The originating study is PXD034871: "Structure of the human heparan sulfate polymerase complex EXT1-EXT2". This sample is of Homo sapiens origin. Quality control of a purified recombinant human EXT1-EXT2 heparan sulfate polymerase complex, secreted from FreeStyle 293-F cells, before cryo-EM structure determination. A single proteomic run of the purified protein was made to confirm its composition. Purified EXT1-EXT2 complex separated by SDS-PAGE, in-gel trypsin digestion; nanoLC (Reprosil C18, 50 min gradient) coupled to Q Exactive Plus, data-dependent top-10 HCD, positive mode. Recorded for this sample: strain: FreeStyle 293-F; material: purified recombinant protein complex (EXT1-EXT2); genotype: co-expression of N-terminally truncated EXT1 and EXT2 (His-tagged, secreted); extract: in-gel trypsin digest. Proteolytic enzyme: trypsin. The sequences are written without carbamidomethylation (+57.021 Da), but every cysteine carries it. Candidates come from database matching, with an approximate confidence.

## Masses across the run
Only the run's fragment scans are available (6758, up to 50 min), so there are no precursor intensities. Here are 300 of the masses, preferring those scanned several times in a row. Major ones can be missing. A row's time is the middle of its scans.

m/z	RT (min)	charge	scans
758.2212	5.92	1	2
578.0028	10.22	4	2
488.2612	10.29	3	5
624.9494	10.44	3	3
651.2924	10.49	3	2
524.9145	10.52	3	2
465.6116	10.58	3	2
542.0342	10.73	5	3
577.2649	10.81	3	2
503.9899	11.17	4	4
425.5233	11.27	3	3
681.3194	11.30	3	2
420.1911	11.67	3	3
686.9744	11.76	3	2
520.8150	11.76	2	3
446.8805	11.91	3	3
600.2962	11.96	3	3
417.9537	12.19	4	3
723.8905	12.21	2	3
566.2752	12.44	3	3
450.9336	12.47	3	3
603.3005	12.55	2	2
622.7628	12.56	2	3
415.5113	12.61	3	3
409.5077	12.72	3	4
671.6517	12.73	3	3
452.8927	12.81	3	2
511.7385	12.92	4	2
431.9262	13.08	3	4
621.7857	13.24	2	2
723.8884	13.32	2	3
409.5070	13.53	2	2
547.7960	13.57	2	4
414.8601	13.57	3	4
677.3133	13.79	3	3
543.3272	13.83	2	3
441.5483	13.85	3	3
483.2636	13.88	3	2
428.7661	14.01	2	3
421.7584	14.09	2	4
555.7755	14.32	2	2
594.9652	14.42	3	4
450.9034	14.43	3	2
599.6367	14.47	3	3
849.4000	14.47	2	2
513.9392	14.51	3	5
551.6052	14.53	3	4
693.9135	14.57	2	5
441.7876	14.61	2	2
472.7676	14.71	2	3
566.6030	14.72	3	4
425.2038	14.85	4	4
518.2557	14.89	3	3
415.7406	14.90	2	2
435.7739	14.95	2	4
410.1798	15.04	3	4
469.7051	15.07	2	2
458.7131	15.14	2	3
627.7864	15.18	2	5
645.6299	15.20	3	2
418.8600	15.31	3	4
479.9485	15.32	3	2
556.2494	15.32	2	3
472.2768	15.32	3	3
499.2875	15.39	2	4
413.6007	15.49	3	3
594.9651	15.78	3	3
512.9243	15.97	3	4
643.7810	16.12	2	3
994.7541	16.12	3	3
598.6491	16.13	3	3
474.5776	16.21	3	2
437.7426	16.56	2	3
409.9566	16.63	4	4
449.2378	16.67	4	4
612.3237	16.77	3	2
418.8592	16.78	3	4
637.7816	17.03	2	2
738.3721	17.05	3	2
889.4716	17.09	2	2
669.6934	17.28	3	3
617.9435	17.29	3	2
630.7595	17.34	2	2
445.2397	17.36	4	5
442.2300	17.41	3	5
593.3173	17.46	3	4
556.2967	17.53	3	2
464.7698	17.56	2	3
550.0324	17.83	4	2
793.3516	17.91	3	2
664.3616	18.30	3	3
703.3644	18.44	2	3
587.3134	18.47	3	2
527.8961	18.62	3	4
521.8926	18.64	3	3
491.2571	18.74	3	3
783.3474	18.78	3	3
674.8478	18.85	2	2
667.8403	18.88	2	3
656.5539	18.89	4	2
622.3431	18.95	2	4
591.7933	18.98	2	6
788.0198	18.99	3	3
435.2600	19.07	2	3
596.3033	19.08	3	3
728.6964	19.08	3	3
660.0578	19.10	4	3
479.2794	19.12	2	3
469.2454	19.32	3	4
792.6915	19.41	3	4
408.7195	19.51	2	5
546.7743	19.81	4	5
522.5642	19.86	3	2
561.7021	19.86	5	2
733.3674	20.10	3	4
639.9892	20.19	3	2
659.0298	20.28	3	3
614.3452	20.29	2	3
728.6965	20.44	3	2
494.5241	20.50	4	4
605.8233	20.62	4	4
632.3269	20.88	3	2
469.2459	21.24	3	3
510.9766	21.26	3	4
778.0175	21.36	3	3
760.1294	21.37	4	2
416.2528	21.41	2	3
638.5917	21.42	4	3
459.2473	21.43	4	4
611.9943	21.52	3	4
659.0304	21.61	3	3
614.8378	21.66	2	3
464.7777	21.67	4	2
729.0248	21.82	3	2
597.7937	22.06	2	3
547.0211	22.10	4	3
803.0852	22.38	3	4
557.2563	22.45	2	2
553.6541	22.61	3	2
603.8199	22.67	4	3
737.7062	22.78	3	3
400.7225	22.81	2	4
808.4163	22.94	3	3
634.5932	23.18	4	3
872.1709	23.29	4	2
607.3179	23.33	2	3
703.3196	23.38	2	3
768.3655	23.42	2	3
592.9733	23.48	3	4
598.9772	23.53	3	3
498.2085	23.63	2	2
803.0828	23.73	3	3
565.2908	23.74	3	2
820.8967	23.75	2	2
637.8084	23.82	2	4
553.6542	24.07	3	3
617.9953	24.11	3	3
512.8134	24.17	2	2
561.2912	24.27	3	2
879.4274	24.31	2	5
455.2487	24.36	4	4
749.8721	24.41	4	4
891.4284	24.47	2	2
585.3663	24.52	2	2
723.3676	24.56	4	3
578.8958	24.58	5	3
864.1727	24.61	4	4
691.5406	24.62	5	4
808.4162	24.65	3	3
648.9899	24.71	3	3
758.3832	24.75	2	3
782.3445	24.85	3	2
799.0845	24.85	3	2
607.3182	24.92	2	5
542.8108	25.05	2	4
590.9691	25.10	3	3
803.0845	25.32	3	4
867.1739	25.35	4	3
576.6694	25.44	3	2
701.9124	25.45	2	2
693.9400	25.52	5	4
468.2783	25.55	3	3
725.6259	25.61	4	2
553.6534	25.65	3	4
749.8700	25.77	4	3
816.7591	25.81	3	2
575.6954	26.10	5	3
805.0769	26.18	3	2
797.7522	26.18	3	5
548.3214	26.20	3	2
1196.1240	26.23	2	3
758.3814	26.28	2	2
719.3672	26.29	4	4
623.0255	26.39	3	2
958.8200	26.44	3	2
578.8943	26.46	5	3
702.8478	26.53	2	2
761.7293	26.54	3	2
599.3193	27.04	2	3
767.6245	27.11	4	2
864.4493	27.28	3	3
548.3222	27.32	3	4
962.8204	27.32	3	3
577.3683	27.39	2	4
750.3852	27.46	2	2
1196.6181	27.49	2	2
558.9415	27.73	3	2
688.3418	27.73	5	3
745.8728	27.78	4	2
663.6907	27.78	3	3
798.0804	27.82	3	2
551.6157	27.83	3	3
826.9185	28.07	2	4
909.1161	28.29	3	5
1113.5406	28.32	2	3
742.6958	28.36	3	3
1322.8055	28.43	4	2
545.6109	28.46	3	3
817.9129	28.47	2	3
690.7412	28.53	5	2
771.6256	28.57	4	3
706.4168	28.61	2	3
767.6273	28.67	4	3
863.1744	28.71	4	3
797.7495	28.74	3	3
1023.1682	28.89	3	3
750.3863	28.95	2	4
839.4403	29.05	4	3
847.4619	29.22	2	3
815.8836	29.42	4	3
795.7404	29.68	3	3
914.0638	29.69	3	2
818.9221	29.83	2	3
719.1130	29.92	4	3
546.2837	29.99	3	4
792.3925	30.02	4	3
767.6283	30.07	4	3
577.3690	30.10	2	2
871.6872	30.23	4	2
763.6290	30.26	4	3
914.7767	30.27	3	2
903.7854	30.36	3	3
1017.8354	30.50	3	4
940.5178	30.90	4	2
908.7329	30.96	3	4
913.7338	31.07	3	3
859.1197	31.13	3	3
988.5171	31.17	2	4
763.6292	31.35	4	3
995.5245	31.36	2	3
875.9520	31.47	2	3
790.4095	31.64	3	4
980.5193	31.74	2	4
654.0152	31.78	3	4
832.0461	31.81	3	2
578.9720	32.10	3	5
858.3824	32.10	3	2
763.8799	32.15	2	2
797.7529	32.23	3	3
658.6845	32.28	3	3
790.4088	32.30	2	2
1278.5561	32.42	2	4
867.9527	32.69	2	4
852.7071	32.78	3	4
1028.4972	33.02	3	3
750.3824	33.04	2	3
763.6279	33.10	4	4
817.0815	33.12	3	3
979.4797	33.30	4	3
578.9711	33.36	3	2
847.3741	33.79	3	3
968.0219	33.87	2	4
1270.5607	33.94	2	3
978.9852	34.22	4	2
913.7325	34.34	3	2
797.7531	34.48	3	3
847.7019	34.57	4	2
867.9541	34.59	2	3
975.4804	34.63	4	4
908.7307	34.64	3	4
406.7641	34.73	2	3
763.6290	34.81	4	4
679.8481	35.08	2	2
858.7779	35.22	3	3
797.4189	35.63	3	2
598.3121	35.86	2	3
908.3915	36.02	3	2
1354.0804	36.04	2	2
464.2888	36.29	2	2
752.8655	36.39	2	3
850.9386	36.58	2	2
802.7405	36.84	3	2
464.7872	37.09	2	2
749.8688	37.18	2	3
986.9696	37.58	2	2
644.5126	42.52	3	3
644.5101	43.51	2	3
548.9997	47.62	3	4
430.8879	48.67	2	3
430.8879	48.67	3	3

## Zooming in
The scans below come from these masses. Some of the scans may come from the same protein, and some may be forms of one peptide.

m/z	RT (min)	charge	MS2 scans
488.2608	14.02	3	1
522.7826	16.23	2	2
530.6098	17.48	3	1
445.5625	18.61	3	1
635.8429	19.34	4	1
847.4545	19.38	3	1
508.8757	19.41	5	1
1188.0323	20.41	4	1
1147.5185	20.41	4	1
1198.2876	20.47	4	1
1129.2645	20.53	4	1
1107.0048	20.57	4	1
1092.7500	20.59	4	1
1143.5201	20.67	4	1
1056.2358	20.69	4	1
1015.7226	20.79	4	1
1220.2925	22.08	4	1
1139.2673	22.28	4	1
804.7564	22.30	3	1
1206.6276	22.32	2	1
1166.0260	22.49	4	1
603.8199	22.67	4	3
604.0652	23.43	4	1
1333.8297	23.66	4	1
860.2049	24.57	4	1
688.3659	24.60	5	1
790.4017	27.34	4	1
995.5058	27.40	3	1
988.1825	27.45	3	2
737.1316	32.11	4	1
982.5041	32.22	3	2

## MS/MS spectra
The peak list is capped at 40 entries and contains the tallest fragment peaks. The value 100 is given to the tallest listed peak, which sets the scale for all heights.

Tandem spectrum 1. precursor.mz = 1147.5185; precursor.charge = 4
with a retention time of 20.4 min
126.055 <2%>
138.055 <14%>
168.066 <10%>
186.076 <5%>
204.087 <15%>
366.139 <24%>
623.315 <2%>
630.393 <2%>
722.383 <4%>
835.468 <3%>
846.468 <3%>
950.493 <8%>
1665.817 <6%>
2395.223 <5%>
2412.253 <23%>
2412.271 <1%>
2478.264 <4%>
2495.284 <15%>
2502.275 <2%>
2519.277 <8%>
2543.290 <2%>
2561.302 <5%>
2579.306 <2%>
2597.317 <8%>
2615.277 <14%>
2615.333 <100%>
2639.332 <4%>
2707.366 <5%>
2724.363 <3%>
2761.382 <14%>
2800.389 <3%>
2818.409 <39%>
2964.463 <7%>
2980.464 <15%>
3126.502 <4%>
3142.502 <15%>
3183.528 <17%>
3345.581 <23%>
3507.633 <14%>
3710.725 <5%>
Candidate: HGESVLVLDKCTN(+2174.80)LSEGVLSVR
Match confidence: 0.90
Other possibilities: none close
Peak labels: 138.055 = HexNAc fragment oxonium, 168.066 = HexNAc-2H2O oxonium, 186.076 = HexNAc-H2O oxonium, 204.087 = HexNAc oxonium, 366.139 = HexHexNAc oxonium, 623.315 = b6, 630.393 = y6, 722.383 = b7, 835.468 = b8, 846.468 = y8, 950.493 = b9, 2412.253 = Y0, 2615.333 = Y1, 2761.382 = Y1+Fuc, 2818.409 = Y2, 2964.463 = Y2+Fuc, 2980.464 = Y3, 3142.502 = Y4

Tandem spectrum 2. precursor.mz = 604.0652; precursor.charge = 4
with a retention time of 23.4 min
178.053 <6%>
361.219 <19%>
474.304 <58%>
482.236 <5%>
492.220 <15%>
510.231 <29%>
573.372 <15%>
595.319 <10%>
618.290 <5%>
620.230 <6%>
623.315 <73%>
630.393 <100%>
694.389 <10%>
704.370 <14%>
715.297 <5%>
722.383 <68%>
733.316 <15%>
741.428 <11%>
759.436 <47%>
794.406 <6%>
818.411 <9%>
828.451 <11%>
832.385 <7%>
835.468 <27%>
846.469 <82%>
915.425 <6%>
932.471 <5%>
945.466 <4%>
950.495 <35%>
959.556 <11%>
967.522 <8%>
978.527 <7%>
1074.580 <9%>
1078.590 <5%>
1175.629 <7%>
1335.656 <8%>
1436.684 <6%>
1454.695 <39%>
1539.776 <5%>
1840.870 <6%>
Candidate: HGESVLVLDKCTN(+0.98)LSEGVLSVR
Match confidence: 0.99
Other possibilities: none close
Peak labels: 361.219 = y3, 474.304 = y4, 482.236 = a5, 492.220 = b5-H2O, 510.231 = b5, 573.372 = y5, 595.319 = a6, 623.315 = b6, 630.393 = y6, 694.389 = a7, 704.370 = b7-H2O, 722.383 = b7, 741.428 = y7-H2O, 759.436 = y7, 828.451 = y8-H2O, 835.468 = b8, 846.469 = y8, 950.495 = b9, 959.556 = y9, 1074.580 = y10, 1078.590 = b10, 1175.629 = y11, 1335.656 = y12, 1436.684 = b13-H2O, 1454.695 = b13, 1840.870 = b17

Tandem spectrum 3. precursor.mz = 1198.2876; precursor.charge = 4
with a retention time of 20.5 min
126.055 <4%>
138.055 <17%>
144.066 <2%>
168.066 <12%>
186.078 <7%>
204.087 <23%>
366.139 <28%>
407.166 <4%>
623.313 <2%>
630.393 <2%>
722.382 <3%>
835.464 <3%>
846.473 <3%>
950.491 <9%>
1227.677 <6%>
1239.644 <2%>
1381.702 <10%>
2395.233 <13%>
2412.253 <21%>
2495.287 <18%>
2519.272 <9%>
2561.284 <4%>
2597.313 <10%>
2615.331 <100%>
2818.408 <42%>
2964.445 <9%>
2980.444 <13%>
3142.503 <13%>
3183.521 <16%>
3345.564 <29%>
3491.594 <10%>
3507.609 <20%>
Candidate: HGESVLVLDKCTNLSEGVLSVR carrying about 2378 Da of N-glycan of unsettled composition
Match confidence: 0.90
Other possibilities: none close
Peak labels: 138.055 = HexNAc fragment oxonium, 144.066 = HexNAc fragment oxonium, 168.066 = HexNAc-2H2O oxonium, 186.078 = HexNAc-H2O oxonium, 204.087 = HexNAc oxonium, 366.139 = HexHexNAc oxonium, 623.313 = b6, 630.393 = y6, 722.382 = b7, 835.464 = b8, 846.473 = y8, 950.491 = b9, 2412.253 = Y0, 2615.331 = Y1, 2818.408 = Y2, 2964.445 = Y2+Fuc, 2980.444 = Y3, 3142.503 = Y4

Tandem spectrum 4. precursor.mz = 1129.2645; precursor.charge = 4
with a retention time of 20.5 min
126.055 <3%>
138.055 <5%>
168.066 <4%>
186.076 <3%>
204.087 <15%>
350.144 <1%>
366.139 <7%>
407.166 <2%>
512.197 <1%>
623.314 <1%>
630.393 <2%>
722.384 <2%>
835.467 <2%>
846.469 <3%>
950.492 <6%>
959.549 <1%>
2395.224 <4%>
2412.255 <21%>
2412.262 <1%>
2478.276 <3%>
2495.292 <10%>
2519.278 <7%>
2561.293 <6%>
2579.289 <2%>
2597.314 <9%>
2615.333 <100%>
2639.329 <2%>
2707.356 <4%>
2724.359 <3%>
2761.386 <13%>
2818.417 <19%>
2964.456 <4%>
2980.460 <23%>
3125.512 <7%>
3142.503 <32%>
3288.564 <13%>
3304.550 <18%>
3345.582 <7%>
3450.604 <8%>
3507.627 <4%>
Candidate: HGESVLVLDKCTNLSEGVLSVR carrying about 2102 Da of N-glycan of unsettled composition
Match confidence: 0.90
Other possibilities: none close
Peak labels: 138.055 = HexNAc fragment oxonium, 168.066 = HexNAc-2H2O oxonium, 186.076 = HexNAc-H2O oxonium, 204.087 = HexNAc oxonium, 366.139 = HexHexNAc oxonium, 512.197 = HexHexNAcFuc oxonium, 623.314 = b6, 630.393 = y6, 722.384 = b7, 835.467 = b8, 846.469 = y8, 950.492 = b9, 959.549 = y9, 2412.255 = Y0, 2615.333 = Y1, 2761.386 = Y1+Fuc, 2818.417 = Y2, 2964.456 = Y2+Fuc, 2980.460 = Y3, 3142.503 = Y4, 3304.550 = Y5

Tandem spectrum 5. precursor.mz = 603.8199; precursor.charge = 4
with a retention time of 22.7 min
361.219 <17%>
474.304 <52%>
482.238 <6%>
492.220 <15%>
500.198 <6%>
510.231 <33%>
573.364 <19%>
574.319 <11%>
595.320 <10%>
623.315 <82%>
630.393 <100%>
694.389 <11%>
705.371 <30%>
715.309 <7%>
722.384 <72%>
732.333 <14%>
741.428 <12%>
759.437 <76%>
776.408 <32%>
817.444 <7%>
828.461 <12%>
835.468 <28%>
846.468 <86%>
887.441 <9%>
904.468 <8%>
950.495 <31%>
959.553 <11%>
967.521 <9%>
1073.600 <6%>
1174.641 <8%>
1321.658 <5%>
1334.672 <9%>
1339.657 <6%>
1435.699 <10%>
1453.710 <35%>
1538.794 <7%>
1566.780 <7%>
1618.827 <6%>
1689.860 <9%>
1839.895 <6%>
Relative to scan 2, this peptide measures about 0.98 Da lighter. Shared peaks include that scan's b8, b9, y3, y4, y6, y7, y8 and y9. Shifted by that mass: scan 2's b13 to 1453.710, b17 to 1839.895, y10 to 1073.600, y11 to 1174.641, y12 to 1334.672.
Candidate: HGESVLVLDKCTNLSEGVLSVR
Match confidence: 0.99
Other possibilities: none close
Peak labels: 361.219 = y3, 474.304 = y4, 482.238 = a5, 492.220 = b5-H2O, 510.231 = b5, 595.320 = a6, 623.315 = b6, 630.393 = y6, 694.389 = a7, 722.384 = b7, 741.428 = y7-H2O, 759.437 = y7, 828.461 = y8-H2O, 835.468 = b8, 846.468 = y8, 950.495 = b9, 959.553 = y9, 1073.600 = y10, 1174.641 = y11, 1321.658 = b12-H2O, 1334.672 = y12, 1339.657 = b12, 1435.699 = b13-H2O, 1453.710 = b13, 1839.895 = b17

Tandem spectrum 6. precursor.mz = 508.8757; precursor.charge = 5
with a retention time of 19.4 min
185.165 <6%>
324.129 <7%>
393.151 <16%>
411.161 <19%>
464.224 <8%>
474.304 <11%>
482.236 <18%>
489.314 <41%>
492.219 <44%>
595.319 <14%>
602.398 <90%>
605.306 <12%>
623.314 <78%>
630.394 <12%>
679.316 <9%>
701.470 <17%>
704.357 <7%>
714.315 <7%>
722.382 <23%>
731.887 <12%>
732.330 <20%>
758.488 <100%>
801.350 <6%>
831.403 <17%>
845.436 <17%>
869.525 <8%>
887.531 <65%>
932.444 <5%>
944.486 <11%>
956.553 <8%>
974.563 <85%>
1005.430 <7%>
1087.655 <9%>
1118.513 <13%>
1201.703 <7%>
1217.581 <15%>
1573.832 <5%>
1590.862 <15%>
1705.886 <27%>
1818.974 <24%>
Against scan 5, this peptide measures about 128.09 Da heavier. The peaks in common include that scan's b6 and b7. Shifted by that mass: that scan's y3 to 489.314 (y4 here), y4 to 602.398 (y5 here), y6 to 758.488 (y7 here), y7 to 887.531 (y8 here), y8 to 974.563 (y9 here).
Candidate: HGESVLVLDKCTNLSEGVLSVRK
Match confidence: 0.99
Other possibilities: none close
Peak labels: 324.129 = b3, 393.151 = b4-H2O, 411.161 = b4, 489.314 = y4, 492.219 = b5-H2O, 595.319 = a6, 602.398 = y5, 605.306 = b6-H2O, 623.314 = b6, 701.470 = y6, 722.382 = b7, 731.887 = y13^2, 758.488 = y7, 869.525 = y8-H2O, 887.531 = y8, 956.553 = y9-H2O, 974.563 = y9, 1087.655 = y10, 1573.832 = y14-NH3, 1590.862 = y14, 1705.886 = y15, 1818.974 = y16

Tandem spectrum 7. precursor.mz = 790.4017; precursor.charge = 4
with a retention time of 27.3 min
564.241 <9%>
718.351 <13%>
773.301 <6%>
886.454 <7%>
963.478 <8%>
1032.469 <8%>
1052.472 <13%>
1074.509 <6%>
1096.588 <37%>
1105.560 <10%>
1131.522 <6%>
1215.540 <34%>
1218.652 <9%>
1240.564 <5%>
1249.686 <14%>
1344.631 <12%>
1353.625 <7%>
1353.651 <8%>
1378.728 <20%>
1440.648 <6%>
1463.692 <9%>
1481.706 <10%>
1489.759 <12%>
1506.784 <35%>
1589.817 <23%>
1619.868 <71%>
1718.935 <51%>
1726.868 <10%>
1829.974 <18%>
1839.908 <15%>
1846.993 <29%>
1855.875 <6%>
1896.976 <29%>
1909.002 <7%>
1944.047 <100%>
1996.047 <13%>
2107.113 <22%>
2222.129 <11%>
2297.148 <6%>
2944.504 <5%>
Candidate: CHKHQVFDYPQVLQEATFCVVLRGAR
Match confidence: 0.90
Other possibilities: none close
Peak labels: 1052.472 = b8, 1215.540 = b9, 1249.686 = y11, 1378.728 = y12, 1440.648 = b11, 1489.759 = y13-NH3, 1506.784 = y13, 1619.868 = y14, 1718.935 = y15, 1829.974 = y16-NH3, 1846.993 = y16, 1944.047 = y17, 2107.113 = y18, 2222.129 = y19

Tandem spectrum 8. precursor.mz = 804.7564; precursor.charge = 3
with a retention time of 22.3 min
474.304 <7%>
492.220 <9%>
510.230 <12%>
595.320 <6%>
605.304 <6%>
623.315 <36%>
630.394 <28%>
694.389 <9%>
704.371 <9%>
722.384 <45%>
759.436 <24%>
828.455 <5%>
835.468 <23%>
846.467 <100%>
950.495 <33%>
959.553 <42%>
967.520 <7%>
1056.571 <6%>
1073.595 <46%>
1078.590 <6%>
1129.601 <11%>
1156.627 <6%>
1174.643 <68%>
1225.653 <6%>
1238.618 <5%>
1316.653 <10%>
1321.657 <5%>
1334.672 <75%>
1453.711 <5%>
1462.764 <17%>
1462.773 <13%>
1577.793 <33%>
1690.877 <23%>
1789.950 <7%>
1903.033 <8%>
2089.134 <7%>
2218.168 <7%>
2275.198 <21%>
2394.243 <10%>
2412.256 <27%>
The same neutral mass as scan 5, in a different charge state and at about the same time. Recurring here: that scan's y4, y6, y7, y8, y9, y10, y11 and y12.
Candidate: HGESVLVLDKCTNLSEGVLSVR
Match confidence: 0.99
Other possibilities: none close
Peak labels: 474.304 = y4, 492.220 = b5-H2O, 510.230 = b5, 595.320 = a6, 605.304 = b6-H2O, 623.315 = b6, 630.394 = y6, 694.389 = a7, 704.371 = b7-H2O, 722.384 = b7, 759.436 = y7, 828.455 = y8-H2O, 835.468 = b8, 846.467 = y8, 950.495 = b9, 959.553 = y9, 1056.571 = y10-NH3, 1073.595 = y10, 1078.590 = b10, 1156.627 = y11-H2O, 1174.643 = y11, 1238.618 = b11, 1316.653 = y12-H2O, 1321.657 = b12-H2O, 1334.672 = y12, 1453.711 = b13, 1462.764 = y13, 1577.793 = y14, 1690.877 = y15, 1789.950 = y16, 1903.033 = y17, 2089.134 = y19, 2218.168 = y20, 2275.198 = y21, 2412.256 = precursor

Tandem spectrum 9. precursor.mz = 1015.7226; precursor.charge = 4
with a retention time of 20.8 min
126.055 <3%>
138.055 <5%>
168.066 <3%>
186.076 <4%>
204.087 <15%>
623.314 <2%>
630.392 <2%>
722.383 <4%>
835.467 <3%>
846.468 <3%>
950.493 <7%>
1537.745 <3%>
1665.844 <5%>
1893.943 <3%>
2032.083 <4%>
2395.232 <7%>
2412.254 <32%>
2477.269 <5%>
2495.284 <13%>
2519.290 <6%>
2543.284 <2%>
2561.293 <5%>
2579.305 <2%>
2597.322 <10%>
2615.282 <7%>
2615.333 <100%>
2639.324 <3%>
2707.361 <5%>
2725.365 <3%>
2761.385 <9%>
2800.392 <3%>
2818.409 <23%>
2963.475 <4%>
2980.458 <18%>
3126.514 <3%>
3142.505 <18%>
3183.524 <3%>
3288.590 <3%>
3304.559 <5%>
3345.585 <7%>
Candidate: HGESVLVLDKCTN(+1647.61)LSEGVLSVR
Match confidence: 0.90
Other possibilities: none close
Peak labels: 138.055 = HexNAc fragment oxonium, 168.066 = HexNAc-2H2O oxonium, 186.076 = HexNAc-H2O oxonium, 204.087 = HexNAc oxonium, 623.314 = b6, 630.392 = y6, 722.383 = b7, 835.467 = b8, 846.468 = y8, 950.493 = b9, 2412.254 = Y0, 2615.333 = Y1, 2761.385 = Y1+Fuc, 2818.409 = Y2, 2980.458 = Y3, 3142.505 = Y4, 3304.559 = Y5

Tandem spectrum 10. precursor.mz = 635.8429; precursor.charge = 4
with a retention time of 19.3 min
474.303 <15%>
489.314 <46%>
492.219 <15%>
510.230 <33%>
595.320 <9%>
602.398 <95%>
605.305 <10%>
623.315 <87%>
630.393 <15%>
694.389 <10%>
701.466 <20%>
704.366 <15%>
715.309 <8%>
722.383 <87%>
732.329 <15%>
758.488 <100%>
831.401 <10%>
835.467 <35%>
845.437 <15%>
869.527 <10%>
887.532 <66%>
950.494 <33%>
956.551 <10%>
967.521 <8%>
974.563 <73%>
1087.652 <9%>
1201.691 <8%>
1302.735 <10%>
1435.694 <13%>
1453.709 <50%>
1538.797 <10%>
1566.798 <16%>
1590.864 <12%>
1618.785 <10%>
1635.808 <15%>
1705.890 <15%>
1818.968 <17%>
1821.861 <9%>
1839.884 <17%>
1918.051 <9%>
Same neutral mass as scan 6, at another charge and at about the same time. Shared peaks include scan 6's y6, y7, y8, y9, y10, y14, y15 and y16.
Candidate: HGESVLVLDKCTNLSEGVLSVRK
Match confidence: 0.99
Other possibilities: none close
Peak labels: 489.314 = y4, 492.219 = b5-H2O, 510.230 = b5, 595.320 = a6, 602.398 = y5, 605.305 = b6-H2O, 623.315 = b6, 694.389 = a7, 701.466 = y6, 704.366 = b7-H2O, 722.383 = b7, 758.488 = y7, 835.467 = b8, 869.527 = y8-H2O, 887.532 = y8, 950.494 = b9, 956.551 = y9-H2O, 974.563 = y9, 1087.652 = y10, 1201.691 = y11, 1302.735 = y12, 1435.694 = b13-H2O, 1453.709 = b13, 1538.797 = a14, 1566.798 = b14, 1590.864 = y14, 1635.808 = b15-H2O, 1705.890 = y15, 1818.968 = y16, 1839.884 = b17, 1918.051 = y17

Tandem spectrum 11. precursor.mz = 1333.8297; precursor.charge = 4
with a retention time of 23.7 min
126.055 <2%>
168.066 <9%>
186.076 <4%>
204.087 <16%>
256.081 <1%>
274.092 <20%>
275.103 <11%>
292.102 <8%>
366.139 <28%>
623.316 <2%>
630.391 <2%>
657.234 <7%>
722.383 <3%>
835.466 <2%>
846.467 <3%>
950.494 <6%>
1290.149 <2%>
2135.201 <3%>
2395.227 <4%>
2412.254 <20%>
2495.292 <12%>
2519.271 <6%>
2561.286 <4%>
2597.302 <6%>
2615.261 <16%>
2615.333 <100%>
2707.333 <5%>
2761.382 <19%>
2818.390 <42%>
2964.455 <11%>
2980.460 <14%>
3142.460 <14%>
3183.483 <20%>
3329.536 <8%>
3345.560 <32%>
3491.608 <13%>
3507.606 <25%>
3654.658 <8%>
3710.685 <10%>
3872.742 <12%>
Candidate: HGESVLVLDKCTN(+2919.04)LSEGVLSVR via the M+1 peak
Match confidence: 0.90
Other possibilities: none close
Peak labels: 168.066 = HexNAc-2H2O oxonium, 186.076 = HexNAc-H2O oxonium, 204.087 = HexNAc oxonium, 274.092 = NeuAc-H2O oxonium, 292.102 = NeuAc oxonium, 366.139 = HexHexNAc oxonium, 623.316 = b6, 630.391 = y6, 657.234 = HexHexNAcNeuAc oxonium, 722.383 = b7, 835.466 = b8, 846.467 = y8, 950.494 = b9, 2412.254 = Y0, 2615.333 = Y1, 2761.382 = Y1+Fuc, 2818.390 = Y2, 2964.455 = Y2+Fuc, 2980.460 = Y3

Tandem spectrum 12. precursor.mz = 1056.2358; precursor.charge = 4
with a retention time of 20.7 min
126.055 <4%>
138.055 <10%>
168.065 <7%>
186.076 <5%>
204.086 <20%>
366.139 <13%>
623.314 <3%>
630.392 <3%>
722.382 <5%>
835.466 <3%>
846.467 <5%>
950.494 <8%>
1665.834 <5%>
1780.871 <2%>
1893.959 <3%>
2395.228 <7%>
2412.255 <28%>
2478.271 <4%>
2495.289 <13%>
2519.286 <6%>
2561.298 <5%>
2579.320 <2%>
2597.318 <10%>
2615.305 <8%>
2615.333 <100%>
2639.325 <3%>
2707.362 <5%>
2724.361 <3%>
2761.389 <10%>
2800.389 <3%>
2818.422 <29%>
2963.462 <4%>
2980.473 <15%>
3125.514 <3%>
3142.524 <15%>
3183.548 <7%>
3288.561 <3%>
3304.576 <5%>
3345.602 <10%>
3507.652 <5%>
Candidate: HGESVLVLDKCTN(+1809.67)LSEGVLSVR
Match confidence: 0.90
Other possibilities: none close
Peak labels: 138.055 = HexNAc fragment oxonium, 168.065 = HexNAc-2H2O oxonium, 186.076 = HexNAc-H2O oxonium, 204.086 = HexNAc oxonium, 366.139 = HexHexNAc oxonium, 623.314 = b6, 630.392 = y6, 722.382 = b7, 835.466 = b8, 846.467 = y8, 950.494 = b9, 2412.255 = Y0, 2615.333 = Y1, 2761.389 = Y1+Fuc, 2818.422 = Y2, 2980.473 = Y3, 3142.524 = Y4, 3304.576 = Y5

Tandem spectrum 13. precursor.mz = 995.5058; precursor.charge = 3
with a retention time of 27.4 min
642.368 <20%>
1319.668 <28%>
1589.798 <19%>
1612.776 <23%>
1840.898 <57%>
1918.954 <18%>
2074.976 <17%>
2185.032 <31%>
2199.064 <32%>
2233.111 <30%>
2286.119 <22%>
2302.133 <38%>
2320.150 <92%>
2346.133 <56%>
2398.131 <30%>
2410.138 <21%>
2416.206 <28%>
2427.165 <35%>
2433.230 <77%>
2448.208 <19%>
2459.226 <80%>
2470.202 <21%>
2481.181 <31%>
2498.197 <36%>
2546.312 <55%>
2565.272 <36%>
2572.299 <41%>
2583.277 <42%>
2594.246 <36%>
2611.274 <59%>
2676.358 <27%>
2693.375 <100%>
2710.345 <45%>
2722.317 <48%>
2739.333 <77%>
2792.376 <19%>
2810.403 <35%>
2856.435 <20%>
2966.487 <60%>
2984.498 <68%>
Candidate: QYFLLSSQVGLHPEYREDLEALQVK with a sodium ion in place of a proton (+21.982 Da); the site is not settled
Match confidence: 0.90
Other possibilities: none close
Peak labels: 1918.954 = y16, 2185.032 = b18, 2233.111 = y19, 2302.133 = y20-H2O, 2320.150 = y20, 2410.138 = b20-NH3, 2416.206 = y21-NH3, 2427.165 = b20, 2433.230 = y21, 2470.202 = a21, 2481.181 = b21-NH3, 2498.197 = b21, 2546.312 = y22, 2583.277 = a22, 2594.246 = b22-NH3, 2611.274 = b22, 2676.358 = y23-NH3, 2693.375 = y23, 2722.317 = b23-NH3, 2739.333 = b23, 2856.435 = y24, 2984.498 = precursor

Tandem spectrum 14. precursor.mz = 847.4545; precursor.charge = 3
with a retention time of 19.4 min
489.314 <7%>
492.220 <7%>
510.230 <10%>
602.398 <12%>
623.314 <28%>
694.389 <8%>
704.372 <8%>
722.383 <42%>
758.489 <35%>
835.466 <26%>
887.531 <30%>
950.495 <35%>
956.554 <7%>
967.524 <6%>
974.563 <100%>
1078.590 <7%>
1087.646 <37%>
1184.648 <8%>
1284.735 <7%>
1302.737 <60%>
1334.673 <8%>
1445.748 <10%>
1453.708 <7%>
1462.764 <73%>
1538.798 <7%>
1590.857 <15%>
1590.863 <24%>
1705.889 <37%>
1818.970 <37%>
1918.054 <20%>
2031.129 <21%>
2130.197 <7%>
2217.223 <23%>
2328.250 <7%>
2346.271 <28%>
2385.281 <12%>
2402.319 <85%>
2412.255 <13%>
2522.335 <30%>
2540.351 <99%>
Same neutral mass as scan 6, in a different charge state and at about the same time. Shared peaks include scan 6's y5, y7, y8, y9, y10, y14, y15 and y16.
Candidate: HGESVLVLDKCTNLSEGVLSVRK
Match confidence: 0.99
Other possibilities: none close
Peak labels: 489.314 = y4, 492.220 = b5-H2O, 510.230 = b5, 602.398 = y5, 623.314 = b6, 694.389 = a7, 704.372 = b7-H2O, 722.383 = b7, 758.489 = y7, 835.466 = b8, 887.531 = y8, 950.495 = b9, 956.554 = y9-H2O, 974.563 = y9, 1078.590 = b10, 1087.646 = y10, 1284.735 = y12-H2O, 1302.737 = y12, 1445.748 = y13-NH3, 1453.708 = b13, 1462.764 = y13, 1590.863 = y14, 1705.889 = y15, 1818.970 = y16, 1918.054 = y17, 2031.129 = y18, 2130.197 = y19, 2217.223 = y20, 2328.250 = y21-H2O, 2346.271 = y21, 2385.281 = y22-H2O, 2540.351 = precursor

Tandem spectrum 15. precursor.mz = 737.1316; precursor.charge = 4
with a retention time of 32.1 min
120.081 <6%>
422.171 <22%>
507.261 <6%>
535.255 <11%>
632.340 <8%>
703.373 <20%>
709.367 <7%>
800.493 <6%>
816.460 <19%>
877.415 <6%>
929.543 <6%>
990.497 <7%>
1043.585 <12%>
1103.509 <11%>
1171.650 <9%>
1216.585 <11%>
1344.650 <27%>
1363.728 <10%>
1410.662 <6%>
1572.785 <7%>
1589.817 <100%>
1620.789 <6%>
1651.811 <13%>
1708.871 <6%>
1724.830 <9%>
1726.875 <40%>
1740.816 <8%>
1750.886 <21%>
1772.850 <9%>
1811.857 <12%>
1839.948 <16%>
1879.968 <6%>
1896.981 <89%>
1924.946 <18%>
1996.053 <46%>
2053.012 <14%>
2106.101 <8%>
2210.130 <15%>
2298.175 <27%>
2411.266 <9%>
Candidate: (-17.03)-QYFLLSSQVGLHPEYREDLEALQVK
Match confidence: 0.90
Other possibilities: none close
Peak labels: 120.081 = imm F, 422.171 = b3, 507.261 = a4, 535.255 = b4, 800.493 = y7, 1363.728 = y11, 1572.785 = y13-NH3, 1589.817 = y13, 1708.871 = y14-H2O, 1726.875 = y14, 1839.948 = y15, 1879.968 = y16-NH3, 1896.981 = y16, 1996.053 = y17, 2106.101 = y18-H2O, 2298.175 = y20, 2411.266 = y21

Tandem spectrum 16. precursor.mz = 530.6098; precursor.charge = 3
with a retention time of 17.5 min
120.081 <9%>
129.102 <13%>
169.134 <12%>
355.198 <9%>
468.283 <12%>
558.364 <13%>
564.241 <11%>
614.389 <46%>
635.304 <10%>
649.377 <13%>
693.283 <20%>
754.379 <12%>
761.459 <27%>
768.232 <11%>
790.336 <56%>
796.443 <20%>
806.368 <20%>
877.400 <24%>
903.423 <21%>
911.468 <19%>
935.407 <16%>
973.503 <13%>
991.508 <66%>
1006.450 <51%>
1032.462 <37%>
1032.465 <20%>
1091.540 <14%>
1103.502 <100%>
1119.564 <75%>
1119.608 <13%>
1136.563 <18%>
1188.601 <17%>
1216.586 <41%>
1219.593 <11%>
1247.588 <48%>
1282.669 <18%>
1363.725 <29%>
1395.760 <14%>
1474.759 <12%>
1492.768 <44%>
Against scan 13, this peptide measures about 1394.69 Da lighter. Shifted by that mass: scan 13's b18 to 790.336 (b6 here), b20 to 1032.462 (b8 here), b21 to 1103.502 (b9 here), b22 to 1216.586 (b10 here).
Candidate: PEYREDLEALQVK
Match confidence: 0.99
Other possibilities: none close
Peak labels: 129.102 = y1-H2O, 558.364 = y5, 564.241 = internal YRED, 790.336 = b6, 903.423 = b7, 1032.462 = b8, 1103.502 = b9, 1216.586 = b10, 1363.725 = y11, 1474.759 = y12-H2O, 1492.768 = y12

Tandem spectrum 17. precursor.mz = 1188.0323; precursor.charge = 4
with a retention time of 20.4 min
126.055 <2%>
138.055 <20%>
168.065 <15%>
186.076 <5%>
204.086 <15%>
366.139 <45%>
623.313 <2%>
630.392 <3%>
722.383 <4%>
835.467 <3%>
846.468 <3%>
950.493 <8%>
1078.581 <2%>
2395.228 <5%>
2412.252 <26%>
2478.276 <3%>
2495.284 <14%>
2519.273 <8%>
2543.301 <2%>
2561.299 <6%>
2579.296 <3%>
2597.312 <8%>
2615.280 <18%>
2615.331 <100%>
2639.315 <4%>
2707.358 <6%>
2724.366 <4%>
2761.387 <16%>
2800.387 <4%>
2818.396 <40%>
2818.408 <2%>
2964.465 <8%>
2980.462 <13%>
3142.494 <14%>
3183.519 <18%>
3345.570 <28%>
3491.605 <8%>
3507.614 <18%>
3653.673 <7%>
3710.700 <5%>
Candidate: HGESVLVLDKCTN(+2336.85)LSEGVLSVR
Match confidence: 0.90
Other possibilities: none close
Peak labels: 138.055 = HexNAc fragment oxonium, 168.065 = HexNAc-2H2O oxonium, 186.076 = HexNAc-H2O oxonium, 204.086 = HexNAc oxonium, 366.139 = HexHexNAc oxonium, 623.313 = b6, 630.392 = y6, 722.383 = b7, 835.467 = b8, 846.468 = y8, 950.493 = b9, 1078.581 = b10, 2412.252 = Y0, 2615.331 = Y1, 2761.387 = Y1+Fuc, 2818.408 = Y2, 2964.465 = Y2+Fuc, 2980.462 = Y3, 3142.494 = Y4

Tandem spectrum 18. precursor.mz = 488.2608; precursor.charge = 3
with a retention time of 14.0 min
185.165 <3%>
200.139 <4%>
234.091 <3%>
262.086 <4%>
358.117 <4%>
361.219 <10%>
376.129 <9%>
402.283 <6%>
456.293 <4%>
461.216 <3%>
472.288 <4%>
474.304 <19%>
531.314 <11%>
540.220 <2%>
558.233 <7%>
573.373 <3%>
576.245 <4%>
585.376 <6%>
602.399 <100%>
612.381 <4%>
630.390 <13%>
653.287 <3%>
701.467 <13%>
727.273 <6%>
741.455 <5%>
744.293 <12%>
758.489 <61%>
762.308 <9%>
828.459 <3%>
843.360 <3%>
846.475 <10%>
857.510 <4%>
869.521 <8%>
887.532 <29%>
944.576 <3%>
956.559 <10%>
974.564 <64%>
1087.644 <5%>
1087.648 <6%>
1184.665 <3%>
Relative to scan 14, the neutral mass is about 1077.58 Da lighter. Shared peaks include scan 14's y5, y7, y8, y9 and y10. Shifted by that mass: scan 14's b13 to 376.129 (b3 here).
Candidate: CTNLSEGVLSVRK
Match confidence: 0.99
Other possibilities: none close
Peak labels: 234.091 = a2, 262.086 = b2, 358.117 = b3-H2O, 376.129 = b3, 402.283 = y3, 456.293 = internal LSVR, 472.288 = y4-NH3, 558.233 = b5-H2O, 576.245 = b5, 585.376 = y5-NH3, 602.399 = y5, 701.467 = y6, 744.293 = b7-H2O, 758.489 = y7, 762.308 = b7, 843.360 = b8-H2O, 869.521 = y8-H2O, 887.532 = y8, 956.559 = y9-H2O, 974.564 = y9, 1087.648 = y10, 1184.665 = y11-NH3

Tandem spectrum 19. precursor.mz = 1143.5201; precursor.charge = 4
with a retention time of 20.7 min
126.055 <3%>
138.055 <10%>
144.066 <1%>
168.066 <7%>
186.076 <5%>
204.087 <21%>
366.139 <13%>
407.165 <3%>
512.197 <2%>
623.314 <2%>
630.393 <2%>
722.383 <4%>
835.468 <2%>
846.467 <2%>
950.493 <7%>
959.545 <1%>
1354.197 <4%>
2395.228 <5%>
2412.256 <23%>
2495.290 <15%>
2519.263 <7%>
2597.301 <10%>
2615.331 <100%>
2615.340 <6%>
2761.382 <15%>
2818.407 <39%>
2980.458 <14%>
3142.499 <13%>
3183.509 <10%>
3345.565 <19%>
Candidate: HGESVLVLDKCTNLSEGVLSVR with an N-glycan of about 2159 Da, composition not settled
Match confidence: 0.90
Other possibilities: none close
Peak labels: 138.055 = HexNAc fragment oxonium, 144.066 = HexNAc fragment oxonium, 168.066 = HexNAc-2H2O oxonium, 186.076 = HexNAc-H2O oxonium, 204.087 = HexNAc oxonium, 366.139 = HexHexNAc oxonium, 512.197 = HexHexNAcFuc oxonium, 623.314 = b6, 630.393 = y6, 722.383 = b7, 835.468 = b8, 846.467 = y8, 950.493 = b9, 959.545 = y9, 2412.256 = Y0, 2615.331 = Y1, 2761.382 = Y1+Fuc, 2818.407 = Y2, 2980.458 = Y3, 3142.499 = Y4

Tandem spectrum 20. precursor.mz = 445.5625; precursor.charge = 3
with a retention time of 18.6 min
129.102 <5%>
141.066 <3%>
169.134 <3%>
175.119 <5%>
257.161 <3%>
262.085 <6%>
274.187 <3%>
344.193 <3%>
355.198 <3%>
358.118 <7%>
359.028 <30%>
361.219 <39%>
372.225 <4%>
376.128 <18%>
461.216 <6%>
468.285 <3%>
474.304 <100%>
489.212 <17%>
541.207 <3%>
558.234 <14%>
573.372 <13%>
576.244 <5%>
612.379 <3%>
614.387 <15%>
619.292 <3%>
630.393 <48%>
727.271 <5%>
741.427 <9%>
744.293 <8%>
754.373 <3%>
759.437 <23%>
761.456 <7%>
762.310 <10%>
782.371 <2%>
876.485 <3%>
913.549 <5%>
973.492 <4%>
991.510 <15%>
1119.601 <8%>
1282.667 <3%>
Relative to scan 18, the neutral mass is about 128.09 Da lighter. The peaks in common include that scan's b2, b3, b5 and b7. Shifted by that mass: scan 18's y3 to 274.187 (y2 here), y5 to 474.304 (y4 here), y6 to 573.372 (y5 here), y7 to 630.393 (y6 here), y8 to 759.437 (y7 here).
Candidate: CTNLSEGVLSVR
Match confidence: 0.99
Other possibilities: none close
Peak labels: 175.119 = y1, 257.161 = y2-NH3, 262.085 = b2, 274.187 = y2, 344.193 = y3-NH3, 358.118 = b3-H2O, 361.219 = y3, 376.128 = b3, 461.216 = a4, 474.304 = y4, 489.212 = b4, 558.234 = b5-H2O, 573.372 = y5, 576.244 = b5, 612.379 = y6-H2O, 630.393 = y6, 741.427 = y7-H2O, 744.293 = b7-H2O, 759.437 = y7, 762.310 = b7
Likely also present: ADPVLYKDDFPEKLK [z=4] - 614.387 = y5, 761.456 = y6, 876.485 = y7, 991.510 = y8, 1119.601 = y9, 1282.667 = y10

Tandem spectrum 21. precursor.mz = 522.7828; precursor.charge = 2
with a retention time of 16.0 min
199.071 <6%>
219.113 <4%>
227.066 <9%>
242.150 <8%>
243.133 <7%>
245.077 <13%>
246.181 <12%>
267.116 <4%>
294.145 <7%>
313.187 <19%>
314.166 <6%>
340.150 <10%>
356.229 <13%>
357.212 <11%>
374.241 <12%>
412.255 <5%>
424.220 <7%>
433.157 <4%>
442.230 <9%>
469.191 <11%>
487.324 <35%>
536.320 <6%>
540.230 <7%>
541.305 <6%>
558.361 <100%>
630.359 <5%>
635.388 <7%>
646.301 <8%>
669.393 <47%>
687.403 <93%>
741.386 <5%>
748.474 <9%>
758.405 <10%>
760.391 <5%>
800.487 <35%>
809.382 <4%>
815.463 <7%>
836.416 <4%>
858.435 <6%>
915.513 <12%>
Candidate: EDLEALQVK
Match confidence: 0.99
Other possibilities: none close
Peak labels: 227.066 = b2-H2O, 242.150 = internal LQ, 243.133 = internal LE, 245.077 = b2, 246.181 = y2, 313.187 = internal ALQ, 340.150 = b3-H2O, 356.229 = y3-H2O, 357.212 = y3-NH3, 374.241 = y3, 412.255 = internal ALQV, 442.230 = internal EALQ, 469.191 = b4-H2O, 487.324 = y4, 540.230 = b5-H2O, 558.361 = y5, 669.393 = y6-H2O, 687.403 = y6, 800.487 = y7, 915.513 = y8

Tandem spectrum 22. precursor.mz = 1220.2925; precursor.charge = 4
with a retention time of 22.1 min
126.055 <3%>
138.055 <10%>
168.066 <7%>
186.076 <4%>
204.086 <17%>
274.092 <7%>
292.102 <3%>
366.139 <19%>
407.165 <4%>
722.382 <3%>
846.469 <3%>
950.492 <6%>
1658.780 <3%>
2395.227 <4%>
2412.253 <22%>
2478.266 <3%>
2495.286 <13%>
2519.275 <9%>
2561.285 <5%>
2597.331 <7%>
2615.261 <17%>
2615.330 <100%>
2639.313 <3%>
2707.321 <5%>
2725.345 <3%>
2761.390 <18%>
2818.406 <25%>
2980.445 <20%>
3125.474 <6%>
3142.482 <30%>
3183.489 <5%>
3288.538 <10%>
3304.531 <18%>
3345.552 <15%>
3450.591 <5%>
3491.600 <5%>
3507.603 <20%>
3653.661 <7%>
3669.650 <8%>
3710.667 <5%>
Candidate: no confident match

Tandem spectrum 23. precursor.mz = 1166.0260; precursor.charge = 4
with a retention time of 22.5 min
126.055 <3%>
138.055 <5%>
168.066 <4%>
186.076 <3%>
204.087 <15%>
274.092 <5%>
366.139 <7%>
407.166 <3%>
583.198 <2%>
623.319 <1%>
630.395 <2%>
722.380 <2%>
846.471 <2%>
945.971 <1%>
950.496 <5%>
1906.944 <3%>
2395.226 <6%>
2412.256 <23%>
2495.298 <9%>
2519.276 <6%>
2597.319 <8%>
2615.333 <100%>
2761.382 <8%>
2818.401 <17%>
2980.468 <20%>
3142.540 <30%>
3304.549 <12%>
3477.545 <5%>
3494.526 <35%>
Candidate: HGESVLVLDKCTNLSEGVLSVR, glycosylated (about 2247 Da of glycan, composition uncertain), taking the precursor as the M+2 isotope peak
Match confidence: 0.90
Other possibilities: none close
Peak labels: 138.055 = HexNAc fragment oxonium, 168.066 = HexNAc-2H2O oxonium, 186.076 = HexNAc-H2O oxonium, 204.087 = HexNAc oxonium, 274.092 = NeuAc-H2O oxonium, 366.139 = HexHexNAc oxonium, 623.319 = b6, 630.395 = y6, 722.380 = b7, 846.471 = y8, 950.496 = b9, 2412.256 = Y0, 2615.333 = Y1, 2761.382 = Y1+Fuc, 2818.401 = Y2, 2980.468 = Y3, 3142.540 = Y4

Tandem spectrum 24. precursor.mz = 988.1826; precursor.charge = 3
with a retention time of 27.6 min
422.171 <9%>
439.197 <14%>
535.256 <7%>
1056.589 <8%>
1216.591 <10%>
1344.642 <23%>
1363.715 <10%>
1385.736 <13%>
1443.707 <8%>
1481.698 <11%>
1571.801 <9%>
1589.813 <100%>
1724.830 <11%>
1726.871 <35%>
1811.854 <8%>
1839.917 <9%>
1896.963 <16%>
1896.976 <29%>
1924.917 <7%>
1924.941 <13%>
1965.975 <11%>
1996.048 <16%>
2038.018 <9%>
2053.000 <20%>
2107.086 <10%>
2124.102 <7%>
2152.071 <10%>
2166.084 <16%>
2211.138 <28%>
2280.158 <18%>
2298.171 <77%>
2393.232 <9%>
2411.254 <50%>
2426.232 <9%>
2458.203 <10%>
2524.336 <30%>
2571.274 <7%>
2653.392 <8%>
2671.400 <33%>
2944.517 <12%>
Relative to scan 15, the neutral mass is about 17.03 Da heavier. Shared peaks include scan 15's y11, y13, y14, y16, y17, y20 and y21. Shifted by that mass: scan 15's b3 to 439.197.
Candidate: QYFLLSSQVGLHPEYREDLEALQVK
Match confidence: 0.90
Other possibilities: none close
Peak labels: 422.171 = b3-NH3, 439.197 = b3, 535.256 = b4-NH3, 1363.715 = y11, 1571.801 = y13-H2O, 1589.813 = y13, 1726.871 = y14, 1896.976 = y16, 1996.048 = y17, 2107.086 = y18-NH3, 2124.102 = y18, 2211.138 = y19, 2280.158 = y20-H2O, 2298.171 = y20, 2393.232 = y21-H2O, 2411.254 = y21, 2458.203 = b21-H2O, 2524.336 = y22, 2571.274 = b22-H2O, 2653.392 = y23-H2O, 2671.400 = y23

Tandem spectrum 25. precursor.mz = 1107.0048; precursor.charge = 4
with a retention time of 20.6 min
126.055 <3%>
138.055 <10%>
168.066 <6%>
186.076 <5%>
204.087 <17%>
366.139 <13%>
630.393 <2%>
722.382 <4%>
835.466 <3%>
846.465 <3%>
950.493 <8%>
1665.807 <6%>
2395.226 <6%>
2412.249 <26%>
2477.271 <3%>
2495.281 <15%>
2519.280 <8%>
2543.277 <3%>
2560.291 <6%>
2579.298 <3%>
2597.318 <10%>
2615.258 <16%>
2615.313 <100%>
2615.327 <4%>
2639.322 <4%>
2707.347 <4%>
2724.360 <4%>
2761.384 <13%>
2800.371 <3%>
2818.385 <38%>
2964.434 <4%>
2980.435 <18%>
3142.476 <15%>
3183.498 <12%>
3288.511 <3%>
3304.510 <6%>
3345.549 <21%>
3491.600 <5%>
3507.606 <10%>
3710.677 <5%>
Candidate: HGESVLVLDKCTN(+2012.75)LSEGVLSVR
Match confidence: 0.90
Other possibilities: none close
Peak labels: 138.055 = HexNAc fragment oxonium, 168.066 = HexNAc-2H2O oxonium, 186.076 = HexNAc-H2O oxonium, 204.087 = HexNAc oxonium, 366.139 = HexHexNAc oxonium, 630.393 = y6, 722.382 = b7, 835.466 = b8, 846.465 = y8, 950.493 = b9, 2412.249 = Y0, 2615.327 = Y1, 2761.384 = Y1+Fuc

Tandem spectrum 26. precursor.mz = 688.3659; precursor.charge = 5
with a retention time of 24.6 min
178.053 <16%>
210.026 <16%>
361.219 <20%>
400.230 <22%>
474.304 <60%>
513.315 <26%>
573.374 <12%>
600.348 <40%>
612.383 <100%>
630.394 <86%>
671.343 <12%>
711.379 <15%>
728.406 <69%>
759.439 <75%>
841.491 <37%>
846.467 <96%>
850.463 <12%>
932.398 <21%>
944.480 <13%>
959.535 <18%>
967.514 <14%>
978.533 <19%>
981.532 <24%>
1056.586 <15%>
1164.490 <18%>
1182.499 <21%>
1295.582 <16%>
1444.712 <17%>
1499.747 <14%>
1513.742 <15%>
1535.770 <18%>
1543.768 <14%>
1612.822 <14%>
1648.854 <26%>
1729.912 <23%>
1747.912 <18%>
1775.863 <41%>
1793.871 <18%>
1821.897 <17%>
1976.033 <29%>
Against scan 5, this peptide measures about 1025.54 Da heavier. Recurring here: scan 5's y3, y4, y6, y7 and y8. Shifted by that mass: that scan's b5 to 1535.770 (b14 here), b6 to 1648.854 (b15 here), b7 to 1747.912 (b16 here), b9 to 1976.033 (b18 here).
Candidate: EDLEALQVKHGESVLVLDKCTNLSEGVLSVR
Match confidence: 0.90
Other possibilities: none close
Peak labels: 361.219 = y3, 474.304 = y4, 573.374 = y5, 612.383 = y6-H2O, 630.394 = y6, 759.439 = y7, 846.467 = y8, 1535.770 = b14, 1648.854 = b15, 1729.912 = b16-H2O, 1747.912 = b16, 1976.033 = b18
Likely also present: RASVVVPEEKM(+15.99)SDVYSILQSIPQR [z=4] - 400.230 = y3, 513.315 = b5, 600.348 = y5, 728.406 = y6, 841.491 = y7, 967.514 = b9, 1444.712 = b13, 1793.871 = b16

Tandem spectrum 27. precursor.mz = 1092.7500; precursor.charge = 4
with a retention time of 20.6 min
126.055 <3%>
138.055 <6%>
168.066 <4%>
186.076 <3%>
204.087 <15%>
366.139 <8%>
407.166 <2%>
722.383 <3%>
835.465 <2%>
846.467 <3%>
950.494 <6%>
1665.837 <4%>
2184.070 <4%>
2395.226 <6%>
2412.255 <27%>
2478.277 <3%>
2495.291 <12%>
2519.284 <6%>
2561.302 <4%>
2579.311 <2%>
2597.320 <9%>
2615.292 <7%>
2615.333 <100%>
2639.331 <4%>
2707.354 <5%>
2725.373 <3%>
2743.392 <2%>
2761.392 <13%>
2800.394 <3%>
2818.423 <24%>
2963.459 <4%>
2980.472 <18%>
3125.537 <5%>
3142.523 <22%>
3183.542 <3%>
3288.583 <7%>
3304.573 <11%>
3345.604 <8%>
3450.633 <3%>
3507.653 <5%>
Candidate: not identified

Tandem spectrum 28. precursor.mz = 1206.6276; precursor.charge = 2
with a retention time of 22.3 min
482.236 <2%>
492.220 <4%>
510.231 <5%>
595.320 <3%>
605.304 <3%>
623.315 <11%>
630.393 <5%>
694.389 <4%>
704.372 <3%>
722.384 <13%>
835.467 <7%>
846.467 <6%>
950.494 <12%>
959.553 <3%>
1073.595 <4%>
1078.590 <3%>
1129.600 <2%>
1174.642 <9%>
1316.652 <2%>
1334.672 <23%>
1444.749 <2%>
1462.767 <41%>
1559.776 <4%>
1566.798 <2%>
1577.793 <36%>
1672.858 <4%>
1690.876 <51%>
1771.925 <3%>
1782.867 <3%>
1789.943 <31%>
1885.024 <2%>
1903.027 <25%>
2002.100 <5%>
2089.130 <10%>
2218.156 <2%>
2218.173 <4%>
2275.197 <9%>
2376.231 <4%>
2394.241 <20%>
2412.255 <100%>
Same neutral mass as scan 8, in a different charge state and at about the same time. Shared peaks include that scan's y13, y14, y15, y16, y17, y19, y20 and y21.
Candidate: HGESVLVLDKCTNLSEGVLSVR
Match confidence: 0.99
Other possibilities: none close
Peak labels: 482.236 = a5, 492.220 = b5-H2O, 510.231 = b5, 595.320 = a6, 605.304 = b6-H2O, 623.315 = b6, 630.393 = y6, 694.389 = a7, 704.372 = b7-H2O, 722.384 = b7, 835.467 = b8, 846.467 = y8, 950.494 = b9, 959.553 = y9, 1073.595 = y10, 1078.590 = b10, 1174.642 = y11, 1316.652 = y12-H2O, 1334.672 = y12, 1444.749 = y13-H2O, 1462.767 = y13, 1559.776 = y14-H2O, 1566.798 = b14, 1577.793 = y14, 1672.858 = y15-H2O, 1690.876 = y15, 1771.925 = y16-H2O, 1782.867 = b16, 1789.943 = y16, 1885.024 = y17-H2O, 1903.027 = y17, 2002.100 = y18, 2089.130 = y19, 2218.173 = y20, 2275.197 = y21, 2412.255 = precursor

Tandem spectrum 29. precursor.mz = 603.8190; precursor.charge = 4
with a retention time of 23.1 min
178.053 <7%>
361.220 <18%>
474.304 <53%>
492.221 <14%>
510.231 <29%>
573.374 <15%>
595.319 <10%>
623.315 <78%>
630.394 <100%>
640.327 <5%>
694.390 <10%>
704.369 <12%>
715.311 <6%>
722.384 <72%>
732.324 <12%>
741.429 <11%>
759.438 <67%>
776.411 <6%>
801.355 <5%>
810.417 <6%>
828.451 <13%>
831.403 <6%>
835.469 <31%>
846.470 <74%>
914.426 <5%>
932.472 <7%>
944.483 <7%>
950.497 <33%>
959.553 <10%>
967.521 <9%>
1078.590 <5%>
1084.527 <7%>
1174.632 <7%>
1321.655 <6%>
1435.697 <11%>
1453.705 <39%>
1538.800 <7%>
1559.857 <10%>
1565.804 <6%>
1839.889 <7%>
The same neutral mass as scan 8, in a different charge state. The peaks in common include scan 8's b9, b10, b13, y4, y6, y7, y8 and y9.
Candidate: HGESVLVLDKCTNLSEGVLSVR
Match confidence: 0.99
Other possibilities: none close
Peak labels: 361.220 = y3, 474.304 = y4, 492.221 = b5-H2O, 510.231 = b5, 573.374 = y5, 595.319 = a6, 623.315 = b6, 630.394 = y6, 694.390 = a7, 704.369 = b7-H2O, 722.384 = b7, 741.429 = y7-H2O, 759.438 = y7, 828.451 = y8-H2O, 835.469 = b8, 846.470 = y8, 950.497 = b9, 959.553 = y9, 1078.590 = b10, 1321.655 = b12-H2O, 1435.697 = b13-H2O, 1453.705 = b13, 1839.889 = b17

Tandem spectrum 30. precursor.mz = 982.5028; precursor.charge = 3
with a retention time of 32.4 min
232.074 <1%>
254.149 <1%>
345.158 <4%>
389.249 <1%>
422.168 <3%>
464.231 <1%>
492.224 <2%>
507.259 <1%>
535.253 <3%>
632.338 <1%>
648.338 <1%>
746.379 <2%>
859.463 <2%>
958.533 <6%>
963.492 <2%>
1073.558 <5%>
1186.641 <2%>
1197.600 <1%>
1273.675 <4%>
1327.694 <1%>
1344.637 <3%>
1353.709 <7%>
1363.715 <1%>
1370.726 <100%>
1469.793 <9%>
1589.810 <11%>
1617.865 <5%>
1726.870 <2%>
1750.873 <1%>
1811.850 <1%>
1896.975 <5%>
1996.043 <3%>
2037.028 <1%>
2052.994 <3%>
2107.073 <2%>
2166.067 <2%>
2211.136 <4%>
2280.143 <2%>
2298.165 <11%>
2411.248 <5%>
The same neutral mass as scan 15, in a different charge state and at about the same time. Recurring here: scan 15's b4, y11, y13, y14, y16, y17, y20 and y21.
Candidate: (-17.03)-QYFLLSSQVGLHPEYREDLEALQVK
Match confidence: 0.90
Other possibilities: none close
Peak labels: 422.168 = b3, 507.259 = a4, 535.253 = b4, 648.338 = b5, 1327.694 = y23-NH3^2, 1363.715 = y11, 1589.810 = y13, 1726.870 = y14, 1896.975 = y16, 1996.043 = y17, 2107.073 = y18-NH3, 2211.136 = y19, 2280.143 = y20-H2O, 2298.165 = y20, 2411.248 = y21

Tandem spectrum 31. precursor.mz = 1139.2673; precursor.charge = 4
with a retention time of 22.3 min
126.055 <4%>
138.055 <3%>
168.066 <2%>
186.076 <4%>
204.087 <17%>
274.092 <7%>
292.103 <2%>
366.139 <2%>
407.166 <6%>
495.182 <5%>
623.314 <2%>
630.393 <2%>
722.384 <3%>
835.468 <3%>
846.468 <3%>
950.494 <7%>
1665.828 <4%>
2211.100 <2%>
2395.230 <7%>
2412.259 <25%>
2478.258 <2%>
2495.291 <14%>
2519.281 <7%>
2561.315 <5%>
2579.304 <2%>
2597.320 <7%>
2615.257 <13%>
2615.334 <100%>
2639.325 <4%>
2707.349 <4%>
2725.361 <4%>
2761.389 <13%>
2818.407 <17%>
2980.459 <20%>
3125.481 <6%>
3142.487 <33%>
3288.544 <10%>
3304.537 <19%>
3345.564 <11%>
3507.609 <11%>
Candidate: HGESVLVLDKCTN(+2141.79)LSEGVLSVR
Match confidence: 0.90
Other possibilities: none close
Peak labels: 138.055 = HexNAc fragment oxonium, 168.066 = HexNAc-2H2O oxonium, 186.076 = HexNAc-H2O oxonium, 204.087 = HexNAc oxonium, 274.092 = NeuAc-H2O oxonium, 292.103 = NeuAc oxonium, 366.139 = HexHexNAc oxonium, 623.314 = b6, 630.393 = y6, 722.384 = b7, 835.468 = b8, 846.468 = y8, 950.494 = b9, 2412.259 = Y0, 2615.334 = Y1, 2761.389 = Y1+Fuc, 2818.407 = Y2, 2980.459 = Y3

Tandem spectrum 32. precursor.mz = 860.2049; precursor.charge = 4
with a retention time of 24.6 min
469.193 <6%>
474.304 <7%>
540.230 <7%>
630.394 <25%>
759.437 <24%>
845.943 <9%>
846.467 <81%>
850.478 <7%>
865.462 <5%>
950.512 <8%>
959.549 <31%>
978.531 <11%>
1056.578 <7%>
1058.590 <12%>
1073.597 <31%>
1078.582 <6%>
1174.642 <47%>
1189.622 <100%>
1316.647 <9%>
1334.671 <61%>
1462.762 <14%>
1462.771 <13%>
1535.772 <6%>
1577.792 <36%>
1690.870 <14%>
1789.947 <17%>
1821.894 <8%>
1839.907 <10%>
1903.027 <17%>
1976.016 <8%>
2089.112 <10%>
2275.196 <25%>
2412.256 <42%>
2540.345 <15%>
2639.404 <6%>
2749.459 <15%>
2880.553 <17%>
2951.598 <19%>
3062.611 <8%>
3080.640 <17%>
Same neutral mass as scan 26, at another charge and at about the same time. Recurring here: scan 26's b14, b18, y4, y6, y7 and y8.
Candidate: EDLEALQVKHGESVLVLDKCTNLSEGVLSVR
Match confidence: 0.99
Other possibilities: none close
Peak labels: 469.193 = b4-H2O, 474.304 = y4, 540.230 = b5-H2O, 630.394 = y6, 759.437 = y7, 845.943 = y15^2, 846.467 = y8, 865.462 = b16-H2O^2, 959.549 = y9, 1056.578 = y10-NH3, 1073.597 = y10, 1174.642 = y11, 1334.671 = y12, 1462.771 = y13, 1535.772 = b14, 1577.792 = y14, 1690.870 = y15, 1789.947 = y16, 1903.027 = y17, 1976.016 = b18, 2089.112 = y19, 2275.196 = y21, 2412.256 = y22, 2540.345 = y23, 2639.404 = y24, 2749.459 = y25-H2O, 2880.553 = y26, 2951.598 = y27, 3062.611 = y28-H2O, 3080.640 = y28

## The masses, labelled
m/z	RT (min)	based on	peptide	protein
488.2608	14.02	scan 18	CTNLSEGVLSVRK	EXT2
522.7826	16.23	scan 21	EDLEALQVK	EXT2
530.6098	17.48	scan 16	PEYREDLEALQVK	EXT2
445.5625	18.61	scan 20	CTNLSEGVLSVR	EXT2
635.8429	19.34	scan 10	HGESVLVLDKCTNLSEGVLSVRK	EXT2
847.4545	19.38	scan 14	HGESVLVLDKCTNLSEGVLSVRK	EXT2
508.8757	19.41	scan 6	HGESVLVLDKCTNLSEGVLSVRK	EXT2
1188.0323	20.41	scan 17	HGESVLVLDKCTN(+2336.85)LSEGVLSVR	EXT2
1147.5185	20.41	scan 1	HGESVLVLDKCTN(+2174.80)LSEGVLSVR	EXT2
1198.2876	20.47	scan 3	HGESVLVLDKCTNLSEGVLSVR with an N-glycan of about 2378 Da, composition not settled	EXT2
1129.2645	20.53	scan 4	HGESVLVLDKCTNLSEGVLSVR carrying about 2102 Da of N-glycan of unsettled composition	EXT2
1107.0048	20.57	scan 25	HGESVLVLDKCTN(+2012.75)LSEGVLSVR	EXT2
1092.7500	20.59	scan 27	unknown	-
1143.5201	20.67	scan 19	HGESVLVLDKCTNLSEGVLSVR plus an N-glycan near 2159 Da; its composition is open	EXT2
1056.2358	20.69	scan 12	HGESVLVLDKCTN(+1809.67)LSEGVLSVR	EXT2
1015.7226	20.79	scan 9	HGESVLVLDKCTN(+1647.61)LSEGVLSVR	EXT2
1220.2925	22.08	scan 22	unknown	-
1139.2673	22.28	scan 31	HGESVLVLDKCTN(+2141.79)LSEGVLSVR	EXT2
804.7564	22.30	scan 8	HGESVLVLDKCTNLSEGVLSVR	EXT2
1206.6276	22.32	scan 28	HGESVLVLDKCTNLSEGVLSVR	EXT2
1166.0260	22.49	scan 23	HGESVLVLDKCTNLSEGVLSVR, glycosylated (about 2247 Da of glycan, composition uncertain), taking the precursor as the M+2 isotope peak	EXT2
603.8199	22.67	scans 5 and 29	HGESVLVLDKCTNLSEGVLSVR	EXT2
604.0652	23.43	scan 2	HGESVLVLDKCTN(+0.98)LSEGVLSVR	EXT2
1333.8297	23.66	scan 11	HGESVLVLDKCTN(+2919.04)LSEGVLSVR via the M+1 peak	EXT2
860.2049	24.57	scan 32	EDLEALQVKHGESVLVLDKCTNLSEGVLSVR	EXT2
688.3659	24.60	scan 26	EDLEALQVKHGESVLVLDKCTNLSEGVLSVR	EXT2
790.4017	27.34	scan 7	CHKHQVFDYPQVLQEATFCVVLRGAR	EXT2
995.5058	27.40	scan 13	QYFLLSSQVGLHPEYREDLEALQVK with a sodium ion in place of a proton (+21.982 Da) (unlocalised)	EXT2
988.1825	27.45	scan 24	QYFLLSSQVGLHPEYREDLEALQVK	EXT2
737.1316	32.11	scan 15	(-17.03)-QYFLLSSQVGLHPEYREDLEALQVK	EXT2
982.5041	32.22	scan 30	(-17.03)-QYFLLSSQVGLHPEYREDLEALQVK	EXT2

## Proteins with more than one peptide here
- Scans 1, 2, 3, 4, 5, 6, 7, 8, 9, 10, 11, 12, 13, 14, 15, 16, 17, 18, 19, 20, 21, 23, 24, 25, 26, 28, 29, 30, 31 and 32: 9 peptides of Exostosin-2 (EXT2, Q93063). These scans cover residues 251-298 and 300-325 of its 718 residues.